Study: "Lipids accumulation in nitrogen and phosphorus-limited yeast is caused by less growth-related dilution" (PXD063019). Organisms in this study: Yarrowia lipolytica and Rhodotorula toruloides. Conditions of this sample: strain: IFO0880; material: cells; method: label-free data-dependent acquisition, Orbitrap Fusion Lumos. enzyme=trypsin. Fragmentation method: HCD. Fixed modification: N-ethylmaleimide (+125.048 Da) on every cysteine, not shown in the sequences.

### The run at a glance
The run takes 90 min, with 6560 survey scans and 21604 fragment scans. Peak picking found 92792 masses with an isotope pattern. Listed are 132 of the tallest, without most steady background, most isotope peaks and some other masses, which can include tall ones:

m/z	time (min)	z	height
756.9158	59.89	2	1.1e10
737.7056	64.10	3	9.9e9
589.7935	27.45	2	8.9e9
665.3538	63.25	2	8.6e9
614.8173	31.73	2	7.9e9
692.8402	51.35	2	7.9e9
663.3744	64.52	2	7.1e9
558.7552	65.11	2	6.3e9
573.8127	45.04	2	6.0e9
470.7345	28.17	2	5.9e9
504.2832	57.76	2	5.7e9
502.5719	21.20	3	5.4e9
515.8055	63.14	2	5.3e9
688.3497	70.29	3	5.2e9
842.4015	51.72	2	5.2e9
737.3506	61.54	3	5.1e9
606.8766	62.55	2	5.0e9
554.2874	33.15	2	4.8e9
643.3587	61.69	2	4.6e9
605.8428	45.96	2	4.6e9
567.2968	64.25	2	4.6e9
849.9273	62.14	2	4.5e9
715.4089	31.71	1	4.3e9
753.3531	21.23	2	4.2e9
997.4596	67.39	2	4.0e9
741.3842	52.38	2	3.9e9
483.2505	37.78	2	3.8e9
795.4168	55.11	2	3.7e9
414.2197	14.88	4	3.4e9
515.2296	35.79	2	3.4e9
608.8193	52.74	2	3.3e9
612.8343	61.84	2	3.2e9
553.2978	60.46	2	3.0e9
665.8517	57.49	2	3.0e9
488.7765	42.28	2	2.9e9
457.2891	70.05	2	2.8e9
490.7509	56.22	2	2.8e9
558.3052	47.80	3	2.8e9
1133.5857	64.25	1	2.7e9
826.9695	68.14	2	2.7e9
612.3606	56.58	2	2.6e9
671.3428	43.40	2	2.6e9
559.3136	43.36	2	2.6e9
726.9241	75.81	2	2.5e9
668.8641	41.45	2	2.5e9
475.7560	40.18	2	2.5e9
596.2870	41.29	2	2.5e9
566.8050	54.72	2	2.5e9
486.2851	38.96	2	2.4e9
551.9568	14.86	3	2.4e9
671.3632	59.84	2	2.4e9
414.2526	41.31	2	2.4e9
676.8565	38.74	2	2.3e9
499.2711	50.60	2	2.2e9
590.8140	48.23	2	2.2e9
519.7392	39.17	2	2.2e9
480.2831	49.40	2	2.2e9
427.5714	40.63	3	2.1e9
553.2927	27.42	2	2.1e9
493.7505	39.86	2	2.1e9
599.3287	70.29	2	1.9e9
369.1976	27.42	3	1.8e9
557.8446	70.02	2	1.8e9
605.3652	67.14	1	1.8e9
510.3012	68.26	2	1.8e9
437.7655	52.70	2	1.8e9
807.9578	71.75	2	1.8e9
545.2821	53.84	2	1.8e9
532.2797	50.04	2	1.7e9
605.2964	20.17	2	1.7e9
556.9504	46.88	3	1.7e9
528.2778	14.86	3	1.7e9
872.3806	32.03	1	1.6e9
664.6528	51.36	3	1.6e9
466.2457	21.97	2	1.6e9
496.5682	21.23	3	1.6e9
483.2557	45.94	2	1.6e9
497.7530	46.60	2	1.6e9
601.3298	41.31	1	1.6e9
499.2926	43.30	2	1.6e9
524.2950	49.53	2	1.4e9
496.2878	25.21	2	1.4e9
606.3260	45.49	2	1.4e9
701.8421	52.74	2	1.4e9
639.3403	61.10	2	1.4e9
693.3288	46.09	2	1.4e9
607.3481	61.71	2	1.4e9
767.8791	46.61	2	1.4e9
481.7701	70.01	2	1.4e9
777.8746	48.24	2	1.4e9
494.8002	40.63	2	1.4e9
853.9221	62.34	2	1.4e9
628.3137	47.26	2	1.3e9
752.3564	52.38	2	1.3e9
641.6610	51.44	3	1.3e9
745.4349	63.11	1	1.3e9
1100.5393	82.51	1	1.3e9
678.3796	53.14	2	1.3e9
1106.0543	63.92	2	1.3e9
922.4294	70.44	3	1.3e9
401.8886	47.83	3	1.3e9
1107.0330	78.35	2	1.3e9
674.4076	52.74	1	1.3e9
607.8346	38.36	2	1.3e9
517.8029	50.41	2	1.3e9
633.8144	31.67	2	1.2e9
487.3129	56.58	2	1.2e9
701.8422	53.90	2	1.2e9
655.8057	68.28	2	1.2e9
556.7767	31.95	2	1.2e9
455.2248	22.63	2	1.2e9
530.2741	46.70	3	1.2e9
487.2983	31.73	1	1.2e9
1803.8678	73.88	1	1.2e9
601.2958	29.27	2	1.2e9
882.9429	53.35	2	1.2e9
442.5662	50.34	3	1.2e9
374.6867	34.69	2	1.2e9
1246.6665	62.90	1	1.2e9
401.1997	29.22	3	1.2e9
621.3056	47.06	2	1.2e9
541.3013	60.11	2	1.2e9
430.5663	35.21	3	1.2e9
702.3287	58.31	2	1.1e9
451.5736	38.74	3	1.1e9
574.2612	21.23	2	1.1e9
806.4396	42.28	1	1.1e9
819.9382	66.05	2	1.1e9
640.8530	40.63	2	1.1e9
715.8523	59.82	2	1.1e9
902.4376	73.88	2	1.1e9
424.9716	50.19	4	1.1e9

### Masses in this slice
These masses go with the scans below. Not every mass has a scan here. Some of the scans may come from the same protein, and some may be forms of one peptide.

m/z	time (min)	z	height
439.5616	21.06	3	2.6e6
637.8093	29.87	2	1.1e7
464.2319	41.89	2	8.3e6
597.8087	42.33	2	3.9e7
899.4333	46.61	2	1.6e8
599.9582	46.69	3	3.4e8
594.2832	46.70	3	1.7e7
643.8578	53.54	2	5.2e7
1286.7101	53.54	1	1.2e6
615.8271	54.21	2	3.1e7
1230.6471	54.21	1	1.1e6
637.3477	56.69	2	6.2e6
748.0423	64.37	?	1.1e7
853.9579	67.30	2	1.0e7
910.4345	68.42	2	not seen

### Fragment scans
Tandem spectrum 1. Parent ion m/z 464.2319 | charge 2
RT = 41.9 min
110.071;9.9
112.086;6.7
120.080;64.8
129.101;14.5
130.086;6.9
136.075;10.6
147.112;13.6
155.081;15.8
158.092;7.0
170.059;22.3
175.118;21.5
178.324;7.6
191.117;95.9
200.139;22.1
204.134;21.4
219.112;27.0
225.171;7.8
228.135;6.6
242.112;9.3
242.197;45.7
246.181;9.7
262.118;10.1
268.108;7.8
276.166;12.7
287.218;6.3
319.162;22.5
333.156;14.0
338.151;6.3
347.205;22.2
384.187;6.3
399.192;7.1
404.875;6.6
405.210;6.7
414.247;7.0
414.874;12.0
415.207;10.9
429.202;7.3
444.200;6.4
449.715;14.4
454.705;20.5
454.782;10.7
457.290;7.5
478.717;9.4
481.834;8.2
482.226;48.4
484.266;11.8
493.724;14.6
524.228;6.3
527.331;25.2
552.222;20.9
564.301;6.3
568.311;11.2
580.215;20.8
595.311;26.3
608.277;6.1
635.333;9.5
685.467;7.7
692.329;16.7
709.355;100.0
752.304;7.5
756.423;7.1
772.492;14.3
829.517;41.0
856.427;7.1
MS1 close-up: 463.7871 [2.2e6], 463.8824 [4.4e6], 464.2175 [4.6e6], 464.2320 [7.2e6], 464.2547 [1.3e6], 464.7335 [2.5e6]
What each peak is: y1 +K = 147.112; y2 +G = 204.134; y3 +D = 319.162; y4 +Y = 482.226; y5 +I = 595.311; y6 +N = 709.355; y7 +F = 856.427; b2 +AF = 219.112; b3 +N = 333.156; y1-H2O = 129.101; y1-NH3 = 130.086; y6-NH3 = 692.329; a2 = 191.117; internal NI-CO = 200.139; internal NI = 228.135; internal FN = 262.118; F immonium = 120.080; Y immonium = 136.075
Possible sequences:
* AFNIYDGK | 0.99

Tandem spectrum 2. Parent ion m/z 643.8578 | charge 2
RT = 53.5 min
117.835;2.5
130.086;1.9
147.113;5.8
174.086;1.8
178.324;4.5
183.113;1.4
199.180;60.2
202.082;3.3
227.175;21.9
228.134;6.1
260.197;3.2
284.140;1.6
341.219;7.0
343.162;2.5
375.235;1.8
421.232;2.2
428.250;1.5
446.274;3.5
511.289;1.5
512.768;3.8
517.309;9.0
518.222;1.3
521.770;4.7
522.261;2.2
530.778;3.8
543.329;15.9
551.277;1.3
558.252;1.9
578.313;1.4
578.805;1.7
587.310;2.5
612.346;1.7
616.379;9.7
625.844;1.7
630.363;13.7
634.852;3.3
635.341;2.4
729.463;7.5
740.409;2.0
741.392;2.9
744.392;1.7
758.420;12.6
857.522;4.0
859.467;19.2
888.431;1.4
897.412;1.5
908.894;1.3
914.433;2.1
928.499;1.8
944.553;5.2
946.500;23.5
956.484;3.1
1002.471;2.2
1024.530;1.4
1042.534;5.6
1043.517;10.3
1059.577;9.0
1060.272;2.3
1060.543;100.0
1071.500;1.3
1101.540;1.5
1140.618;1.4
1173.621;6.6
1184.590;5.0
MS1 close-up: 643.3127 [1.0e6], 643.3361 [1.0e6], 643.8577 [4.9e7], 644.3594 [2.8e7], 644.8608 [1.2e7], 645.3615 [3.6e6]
What each peak is: y1 +K = 147.113; y2 +L = 260.197; y3 +W = 446.274; y4 +P = 543.329; y5 +S = 630.363; y6 +Q = 758.420; y7 +T = 859.467; y8 +S = 946.500; y9 +N = 1060.543; y9^2 = 530.778; y10 +I = 1173.621; b2 +LI = 227.175; b3 +N = 341.219; b4 +S = 428.250; b7 +TQS = 744.392; y1-NH3 = 130.086; y5-H2O = 612.346; y6-H2O = 740.409; y6-NH3 = 741.392; y7-H2O^2 = 421.232; y9-H2O = 1042.534; y9-NH3 = 1043.517; y9-H2O^2 = 521.770; y9-NH3^2 = 522.261; y10-H2O^2 = 578.313; y10-NH3^2 = 578.805; b5-H2O = 511.289; a2 = 199.180; parent-H2O^2 = 634.852; parent-NH3^2 = 635.341; internal NS-CO = 174.086; internal NS = 202.082; internal IN = 228.134; internal PW = 284.140
Possible sequences:
* LINSTQSPWLK | 0.99

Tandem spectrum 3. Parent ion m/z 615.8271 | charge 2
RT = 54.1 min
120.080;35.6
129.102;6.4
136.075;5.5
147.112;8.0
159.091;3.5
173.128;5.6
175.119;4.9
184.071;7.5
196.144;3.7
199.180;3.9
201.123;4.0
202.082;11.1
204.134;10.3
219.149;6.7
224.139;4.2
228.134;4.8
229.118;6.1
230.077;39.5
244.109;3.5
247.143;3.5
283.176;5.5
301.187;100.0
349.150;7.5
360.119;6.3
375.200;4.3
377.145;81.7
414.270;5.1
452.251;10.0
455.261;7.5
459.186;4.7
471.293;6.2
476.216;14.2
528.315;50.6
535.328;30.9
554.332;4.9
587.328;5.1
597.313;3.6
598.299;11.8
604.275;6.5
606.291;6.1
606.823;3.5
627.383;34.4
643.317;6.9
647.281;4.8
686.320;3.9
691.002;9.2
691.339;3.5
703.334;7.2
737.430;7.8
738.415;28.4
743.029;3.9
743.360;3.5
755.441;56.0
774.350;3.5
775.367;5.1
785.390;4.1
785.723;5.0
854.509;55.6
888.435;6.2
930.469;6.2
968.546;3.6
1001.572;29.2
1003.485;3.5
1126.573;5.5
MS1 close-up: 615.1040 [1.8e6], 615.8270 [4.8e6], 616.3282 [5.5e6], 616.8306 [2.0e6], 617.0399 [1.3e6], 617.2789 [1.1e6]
What each peak is: y1 +K = 147.112; y2 +G = 204.134; y3 +P = 301.187; y4 +L = 414.270; y5 +G = 471.293; y6 +G = 528.315; y7 +V = 627.383; y8 +Q = 755.441; y9 +V = 854.509; y10 +F = 1001.572; b2 +ND = 230.077; b3 +F = 377.145; b4 +V = 476.216; b5 +Q = 604.275; b6 +V = 703.334; b9 +GGL = 930.469; y1-H2O = 129.102; y3-H2O = 283.176; y8-NH3 = 738.415; b3-NH3 = 360.119; b4-NH3 = 459.186; b6-NH3 = 686.320; a2 = 202.082; a3 = 349.150; parent-H2O^2 = 606.823; internal FV-CO = 219.149; internal VQ = 228.134; internal FV = 247.143; internal FVQ = 375.200; F immonium = 120.080
Possible sequences:
* NDFVQVGGLPGK | 0.99

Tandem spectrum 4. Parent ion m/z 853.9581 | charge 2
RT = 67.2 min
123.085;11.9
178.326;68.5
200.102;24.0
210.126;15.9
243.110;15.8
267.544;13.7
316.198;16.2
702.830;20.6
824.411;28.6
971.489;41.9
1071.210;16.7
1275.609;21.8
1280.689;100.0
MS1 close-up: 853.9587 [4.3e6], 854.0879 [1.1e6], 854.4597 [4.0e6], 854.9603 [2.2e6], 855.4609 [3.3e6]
What each peak is: y8 = 824.411; y9 +F = 971.489; y12 +PLV = 1280.689; internal NQ = 243.110
Possible sequences:
* ALNQPLVFPGSSVSYK | 0.60
* something else | 0.40

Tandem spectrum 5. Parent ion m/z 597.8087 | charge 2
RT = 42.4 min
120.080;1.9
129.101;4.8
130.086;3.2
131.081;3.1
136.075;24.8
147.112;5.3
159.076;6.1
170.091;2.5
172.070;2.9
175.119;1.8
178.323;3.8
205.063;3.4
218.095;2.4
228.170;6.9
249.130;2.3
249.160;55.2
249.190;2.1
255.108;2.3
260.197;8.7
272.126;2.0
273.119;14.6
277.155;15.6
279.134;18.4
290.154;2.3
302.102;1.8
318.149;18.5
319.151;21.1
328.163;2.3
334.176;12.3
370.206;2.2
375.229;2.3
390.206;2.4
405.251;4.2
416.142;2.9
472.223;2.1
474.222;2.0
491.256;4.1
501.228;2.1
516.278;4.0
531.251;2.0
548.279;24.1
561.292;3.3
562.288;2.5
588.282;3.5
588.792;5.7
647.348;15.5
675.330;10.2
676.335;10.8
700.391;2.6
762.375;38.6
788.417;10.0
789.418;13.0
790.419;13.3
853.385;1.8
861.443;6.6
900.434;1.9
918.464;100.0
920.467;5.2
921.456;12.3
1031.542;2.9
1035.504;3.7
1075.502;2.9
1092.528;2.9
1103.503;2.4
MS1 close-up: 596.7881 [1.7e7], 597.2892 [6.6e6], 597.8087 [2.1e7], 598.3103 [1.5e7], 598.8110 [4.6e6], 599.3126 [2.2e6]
What each peak is: y1 +R = 175.119; y4 +GSA = 390.206; y5 +T = 491.256; y8 +DVG = 762.375; y9 +V = 861.443; y10 +G = 918.464; y11 +I = 1031.542; y11^2 = 516.278; b2 +YI = 277.155; b3 +G = 334.176; y6-NH3 = 531.251; a2 = 249.160; internal GT-CO = 131.081; internal GT = 159.076; internal GVD = 272.126; Y immonium = 136.075
Possible sequences:
* YIGVDVGTGSAR | 0.99

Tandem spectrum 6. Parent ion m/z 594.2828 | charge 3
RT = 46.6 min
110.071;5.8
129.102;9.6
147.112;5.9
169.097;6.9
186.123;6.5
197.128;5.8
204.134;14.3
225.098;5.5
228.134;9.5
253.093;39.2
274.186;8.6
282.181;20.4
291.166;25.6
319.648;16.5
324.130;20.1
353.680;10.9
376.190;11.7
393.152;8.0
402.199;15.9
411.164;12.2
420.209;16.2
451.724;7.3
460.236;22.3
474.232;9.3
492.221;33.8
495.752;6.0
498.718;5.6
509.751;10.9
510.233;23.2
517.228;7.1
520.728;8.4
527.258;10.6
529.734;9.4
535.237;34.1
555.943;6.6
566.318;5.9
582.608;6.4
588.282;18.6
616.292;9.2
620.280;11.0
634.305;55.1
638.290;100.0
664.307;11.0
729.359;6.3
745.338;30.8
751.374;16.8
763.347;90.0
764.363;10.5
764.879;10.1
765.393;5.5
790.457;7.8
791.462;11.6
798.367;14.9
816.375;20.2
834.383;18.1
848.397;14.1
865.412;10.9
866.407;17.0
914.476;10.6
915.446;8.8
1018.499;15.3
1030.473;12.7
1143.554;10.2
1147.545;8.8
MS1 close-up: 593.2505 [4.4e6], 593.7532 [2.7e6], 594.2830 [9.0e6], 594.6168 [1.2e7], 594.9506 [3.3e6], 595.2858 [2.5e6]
What each peak is: y1 +K = 147.112; y2 +G = 204.134; y3 +S = 291.166; y4 +E = 420.209; y5 +D = 535.237; y6 +V = 634.305; y7 +E = 763.347; y8 +A = 834.383; y10 +N[Ammonia-loss]V = 1030.473; y11 +I = 1143.554; y14^2 +SVQ = 729.359; y15^2 +A = 764.879; y16^3 +H = 555.943; b2 +DH = 253.093; b3 +A = 324.130; b4 +S = 411.164; b5 +V = 510.233; b6 +Q = 638.290; b6^2 = 319.648; b7 +I = 751.374; b7^2 = 376.190; b8 +N[Ammonia-loss] = 848.397; b9^2 +V = 474.232; b10 +A = 1018.499; b10^2 = 509.751; b11 +E = 1147.545; y1-H2O = 129.102; y2-H2O = 186.123; y4-H2O = 402.199; y5-H2O = 517.228; y6-H2O = 616.292; y7-H2O = 745.338; y8-H2O = 816.375; y9-H2O = 915.446; b4-H2O = 393.152; b5-H2O = 492.221; b6-H2O = 620.280; a2 = 225.098; parent-H2O^3 = 588.282; internal VQ = 228.134; H immonium = 110.071
Possible sequences:
* DHASVQIN[Ammonia-loss]VAEVDESGK | 0.70
* something else | 0.30

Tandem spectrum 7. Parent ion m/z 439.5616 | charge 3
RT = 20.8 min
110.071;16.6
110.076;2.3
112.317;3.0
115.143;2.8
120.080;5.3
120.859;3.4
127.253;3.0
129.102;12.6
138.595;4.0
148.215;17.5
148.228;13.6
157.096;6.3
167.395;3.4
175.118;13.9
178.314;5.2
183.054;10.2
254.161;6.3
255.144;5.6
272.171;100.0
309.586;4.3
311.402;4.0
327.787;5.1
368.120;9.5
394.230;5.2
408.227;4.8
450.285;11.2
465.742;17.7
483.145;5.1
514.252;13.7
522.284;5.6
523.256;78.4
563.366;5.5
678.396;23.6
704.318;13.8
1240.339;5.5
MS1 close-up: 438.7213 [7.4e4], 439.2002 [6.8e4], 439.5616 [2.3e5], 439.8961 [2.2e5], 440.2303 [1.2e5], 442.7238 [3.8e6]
What each peak is: y1 +R = 175.118; y2 +P = 272.171; b2 +RP = 254.161; b4 +PV = 450.285; b5 +L = 563.366; b6 +D = 678.396; b7^2 +H = 408.227; b8^2 +D = 465.742; b9^2 +D = 523.256; y2-NH3 = 255.144; b9-H2O^2 = 514.252; internal DHD = 368.120; internal DHDD = 483.145; H immonium = 110.071
Possible sequences:
* RPPVLDHDDPR | 0.99

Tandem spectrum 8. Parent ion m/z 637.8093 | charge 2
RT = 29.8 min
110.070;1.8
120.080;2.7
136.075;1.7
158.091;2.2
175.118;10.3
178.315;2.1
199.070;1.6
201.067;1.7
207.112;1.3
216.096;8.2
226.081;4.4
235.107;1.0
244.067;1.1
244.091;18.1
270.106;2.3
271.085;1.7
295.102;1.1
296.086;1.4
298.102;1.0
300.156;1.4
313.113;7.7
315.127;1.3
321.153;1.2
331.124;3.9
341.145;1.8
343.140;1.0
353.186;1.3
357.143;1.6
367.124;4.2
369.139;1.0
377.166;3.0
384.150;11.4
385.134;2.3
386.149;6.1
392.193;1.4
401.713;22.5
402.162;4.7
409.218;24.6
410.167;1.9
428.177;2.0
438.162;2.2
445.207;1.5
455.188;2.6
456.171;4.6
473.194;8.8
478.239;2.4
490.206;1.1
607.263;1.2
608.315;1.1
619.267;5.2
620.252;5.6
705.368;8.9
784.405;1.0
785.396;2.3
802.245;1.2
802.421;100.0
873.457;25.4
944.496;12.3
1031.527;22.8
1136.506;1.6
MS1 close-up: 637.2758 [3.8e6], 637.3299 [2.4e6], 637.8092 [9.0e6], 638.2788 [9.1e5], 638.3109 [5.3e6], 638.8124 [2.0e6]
What each peak is: y1 +R = 175.118; y5 = 608.315; y6 +P = 705.368; y6^2 = 353.186; y7 +P = 802.421; y7^2 = 401.713; y8 +A = 873.457; y9 +A = 944.496; y10 +S = 1031.527; b2 +NE = 244.091; b3 +S = 331.124; b4 +A = 402.162; b5 +A = 473.194; y1-NH3 = 158.091; y7-H2O = 784.405; y7-NH3 = 785.396; b2-H2O = 226.081; b3-H2O = 313.113; b4-H2O = 384.150; b4-NH3 = 385.134; b5-H2O = 455.188; b5-NH3 = 456.171; a2 = 216.096; a5 = 445.207; F immonium = 120.080
Possible sequences:
* NESAAPPASQFR | 0.98

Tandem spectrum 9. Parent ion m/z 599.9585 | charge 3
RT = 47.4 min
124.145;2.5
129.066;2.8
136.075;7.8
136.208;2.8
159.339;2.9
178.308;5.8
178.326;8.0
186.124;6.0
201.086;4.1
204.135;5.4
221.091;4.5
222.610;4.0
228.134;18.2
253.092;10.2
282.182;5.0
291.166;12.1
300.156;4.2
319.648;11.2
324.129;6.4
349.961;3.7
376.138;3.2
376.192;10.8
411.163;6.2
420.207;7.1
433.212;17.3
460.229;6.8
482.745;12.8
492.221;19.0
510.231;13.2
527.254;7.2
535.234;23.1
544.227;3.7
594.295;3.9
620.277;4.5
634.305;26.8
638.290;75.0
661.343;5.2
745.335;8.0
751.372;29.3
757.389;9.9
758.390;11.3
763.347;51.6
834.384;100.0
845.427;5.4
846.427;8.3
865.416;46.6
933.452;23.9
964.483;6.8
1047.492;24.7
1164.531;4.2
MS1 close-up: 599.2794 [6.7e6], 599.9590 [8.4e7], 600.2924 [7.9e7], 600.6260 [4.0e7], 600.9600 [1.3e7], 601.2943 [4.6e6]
What each peak is: y2 +GK = 204.135; y3 +S = 291.166; y4 +E = 420.207; y5 +D = 535.234; y6 +V = 634.305; y7 +E = 763.347; y8 +A = 834.384; y9 +V = 933.452; y10 +N = 1047.492; b2 +DH = 253.092; b3 +A = 324.129; b4 +S = 411.163; b5 +V = 510.231; b6 +Q = 638.290; b6^2 = 319.648; b7 +I = 751.372; b7^2 = 376.192; b8 +N = 865.416; b8^2 = 433.212; b9 +V = 964.483; b9^2 = 482.745; y2-H2O = 186.124; y7-H2O = 745.335; b5-H2O = 492.221; b6-H2O = 620.277; internal AE = 201.086; internal VQ = 228.134; internal VAE = 300.156
Possible sequences:
* DHASVQINVAEVDESGK | 0.99

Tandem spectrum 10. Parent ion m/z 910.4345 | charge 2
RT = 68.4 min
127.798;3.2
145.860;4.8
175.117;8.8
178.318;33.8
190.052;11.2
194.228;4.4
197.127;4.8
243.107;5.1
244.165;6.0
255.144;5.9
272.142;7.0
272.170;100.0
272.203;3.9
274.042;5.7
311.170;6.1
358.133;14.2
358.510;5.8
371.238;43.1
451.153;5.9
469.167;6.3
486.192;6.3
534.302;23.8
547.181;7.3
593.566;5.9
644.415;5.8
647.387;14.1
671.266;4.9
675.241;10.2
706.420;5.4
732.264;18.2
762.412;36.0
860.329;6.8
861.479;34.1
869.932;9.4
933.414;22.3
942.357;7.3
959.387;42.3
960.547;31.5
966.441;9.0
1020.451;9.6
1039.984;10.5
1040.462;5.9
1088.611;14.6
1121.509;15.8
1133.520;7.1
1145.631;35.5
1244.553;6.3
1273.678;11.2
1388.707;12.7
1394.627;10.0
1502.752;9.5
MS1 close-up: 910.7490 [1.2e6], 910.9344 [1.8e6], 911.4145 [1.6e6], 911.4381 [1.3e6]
What each peak is: y1 +R = 175.117; y2 +P = 272.170; y3 +V = 371.238; y4 +Y = 534.302; y5 +L = 647.387; y6 +D = 762.412; y7 +V = 861.479; y8 +V = 960.547; y9 +Q = 1088.611; y10 +G = 1145.631; y11 +Q = 1273.678; y12 +D = 1388.707; y13 +N = 1502.752; b1 +[Acetyl]-M[Oxidation] = 190.052; b4 +QND = 547.181; b5 +Q = 675.241; b6 +G = 732.264; b7 +Q = 860.329; b8 +V = 959.387; y2-NH3 = 255.144; b8-NH3 = 942.357; internal VP = 197.127; internal QN = 243.107; internal QND = 358.133; internal QNDQ = 486.192
Possible sequences:
* [Acetyl]-M[Oxidation]QNDQGQVVDLYVPR | 0.99

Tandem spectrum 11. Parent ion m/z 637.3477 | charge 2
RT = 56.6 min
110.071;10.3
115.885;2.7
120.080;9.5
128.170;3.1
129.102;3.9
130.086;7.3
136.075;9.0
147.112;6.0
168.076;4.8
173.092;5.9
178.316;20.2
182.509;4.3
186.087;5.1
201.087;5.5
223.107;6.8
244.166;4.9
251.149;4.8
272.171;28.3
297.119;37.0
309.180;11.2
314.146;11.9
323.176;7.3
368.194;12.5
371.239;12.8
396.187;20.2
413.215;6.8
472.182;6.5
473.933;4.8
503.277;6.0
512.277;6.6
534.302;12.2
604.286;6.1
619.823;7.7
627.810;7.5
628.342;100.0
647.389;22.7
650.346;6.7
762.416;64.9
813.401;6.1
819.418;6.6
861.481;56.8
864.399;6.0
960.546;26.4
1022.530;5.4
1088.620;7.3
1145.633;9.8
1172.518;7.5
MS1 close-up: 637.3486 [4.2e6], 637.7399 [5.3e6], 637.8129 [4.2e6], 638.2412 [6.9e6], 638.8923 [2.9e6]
Relative to scan 10, this peptide measures about 546.17 Da lighter. Recurring here: that scan's y3, y4, y5, y6, y7, y8, y9 and y10. Shifted by that mass: scan 10's b6 to 186.087 (b2 here), b7 to 314.146 (b3 here), b8 to 413.215 (b4 here).
What each peak is: y2 +PR = 272.171; y3 +V = 371.239; y4 +Y = 534.302; y5 +L = 647.389; y6 +D = 762.416; y7 +V = 861.481; y8 +V = 960.546; y9 +Q = 1088.620; y10 +G = 1145.633; b2 +QG = 186.087; b3 +Q = 314.146; b4 +V = 413.215; b5 +V = 512.277; b2-H2O = 168.076; b3-NH3 = 297.119; b4-NH3 = 396.187; parent-H2O^2 = 628.342; Y immonium = 136.075
Possible sequences:
* QGQVVDLYVPR | 0.99

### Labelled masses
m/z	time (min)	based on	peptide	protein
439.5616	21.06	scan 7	RPPVLDHDDPR	BY PROTMAP: gi|472588021|gb|EMS25517.1| NAD dependent oxidoreductase [Rhodosporidium toruloides NP11] gi|647401475|emb|CDR47738.1| RHTO0S15e01354g1_1 [Rhodosporidium toruloides] (A0A0K3CHW3)
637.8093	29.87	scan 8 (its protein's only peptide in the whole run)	NESAAPPASQFR	Uncharacterized protein (A0A0K3CF81) (rests on one peptide)
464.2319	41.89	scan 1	AFNIYDGK	BY PROTMAP: gi|472588021|gb|EMS25517.1| NAD dependent oxidoreductase [Rhodosporidium toruloides NP11] gi|647401475|emb|CDR47738.1| RHTO0S15e01354g1_1 [Rhodosporidium toruloides] (A0A0K3CHW3)
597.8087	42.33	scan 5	YIGVDVGTGSAR	BY PROTMAP: gi|472584610|gb|EMS22196.1| protein of carbohydrate kinase, FGGY type family [Rhodosporidium toruloides NP11] gi|647399283|emb|CDR43850.1| RHTO0S08e07008g1_1 [Rhodosporidium toruloides] (A0A0K3CEY9)
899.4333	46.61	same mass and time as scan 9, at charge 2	DHASVQINVAEVDESGK	40S ribosomal protein S21 (A0A061ASF9)
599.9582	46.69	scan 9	DHASVQINVAEVDESGK	40S ribosomal protein S21 (A0A061ASF9)
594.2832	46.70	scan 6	DHASVQIN[Ammonia-loss]VAEVDESGK (uncertain)	40S ribosomal protein S21 (A0A061ASF9), if the peptide is right
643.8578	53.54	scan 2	LINSTQSPWLK	BY PROTMAP: gi|472584610|gb|EMS22196.1| protein of carbohydrate kinase, FGGY type family [Rhodosporidium toruloides NP11] gi|647399283|emb|CDR43850.1| RHTO0S08e07008g1_1 [Rhodosporidium toruloides] (A0A0K3CEY9)
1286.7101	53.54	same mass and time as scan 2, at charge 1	LINSTQSPWLK	BY PROTMAP: gi|472584610|gb|EMS22196.1| protein of carbohydrate kinase, FGGY type family [Rhodosporidium toruloides NP11] gi|647399283|emb|CDR43850.1| RHTO0S08e07008g1_1 [Rhodosporidium toruloides] (A0A0K3CEY9)
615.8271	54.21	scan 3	NDFVQVGGLPGK	BY PROTMAP: gi|472584610|gb|EMS22196.1| protein of carbohydrate kinase, FGGY type family [Rhodosporidium toruloides NP11] gi|647399283|emb|CDR43850.1| RHTO0S08e07008g1_1 [Rhodosporidium toruloides] (A0A0K3CEY9)
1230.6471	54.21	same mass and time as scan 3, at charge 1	NDFVQVGGLPGK	BY PROTMAP: gi|472584610|gb|EMS22196.1| protein of carbohydrate kinase, FGGY type family [Rhodosporidium toruloides NP11] gi|647399283|emb|CDR43850.1| RHTO0S08e07008g1_1 [Rhodosporidium toruloides] (A0A0K3CEY9)
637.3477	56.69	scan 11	QGQVVDLYVPR	40S ribosomal protein S21 (A0A061ASF9)
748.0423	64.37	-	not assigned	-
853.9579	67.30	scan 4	ALNQPLVFPGSSVSYK (uncertain)	BY PROTMAP: gi|472588021|gb|EMS25517.1| NAD dependent oxidoreductase [Rhodosporidium toruloides NP11] gi|647401475|emb|CDR47738.1| RHTO0S15e01354g1_1 [Rhodosporidium toruloides] (A0A0K3CHW3), if the peptide is right
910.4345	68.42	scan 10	[Acetyl]-M[Oxidation]QNDQGQVVDLYVPR	40S ribosomal protein S21 (A0A061ASF9)

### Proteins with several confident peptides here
- Scans 1 and 7: 2 peptides of BY PROTMAP: gi|472588021|gb|EMS25517.1| NAD dependent oxidoreductase [Rhodosporidium toruloides NP11] gi|647401475|emb|CDR47738.1| RHTO0S15e01354g1_1 [Rhodosporidium toruloides] (FGENESH: predicted gene_7.478, A0A0K3CHW3). These scans cover residues 38-48 and 246-253 of its 377 residues. Scan 4 may belong here too.
- Scans 2, 3 and 5: 3 peptides of BY PROTMAP: gi|472584610|gb|EMS22196.1| protein of carbohydrate kinase, FGGY type family [Rhodosporidium toruloides NP11] gi|647399283|emb|CDR43850.1| RHTO0S08e07008g1_1 [Rhodosporidium toruloides] (FGENESH: predicted gene_5.543, A0A0K3CEY9). These scans cover residues 8-19, 135-145 and 232-243 of its 600 residues.
- Scans 9, 10 and 11: 3 peptides of 40S ribosomal protein S21 (FGENESH: predicted gene_6.340, A0A061ASF9). These scans cover residues 1-15 and 28-44 of its 86 residues. Scan 6 may belong here too.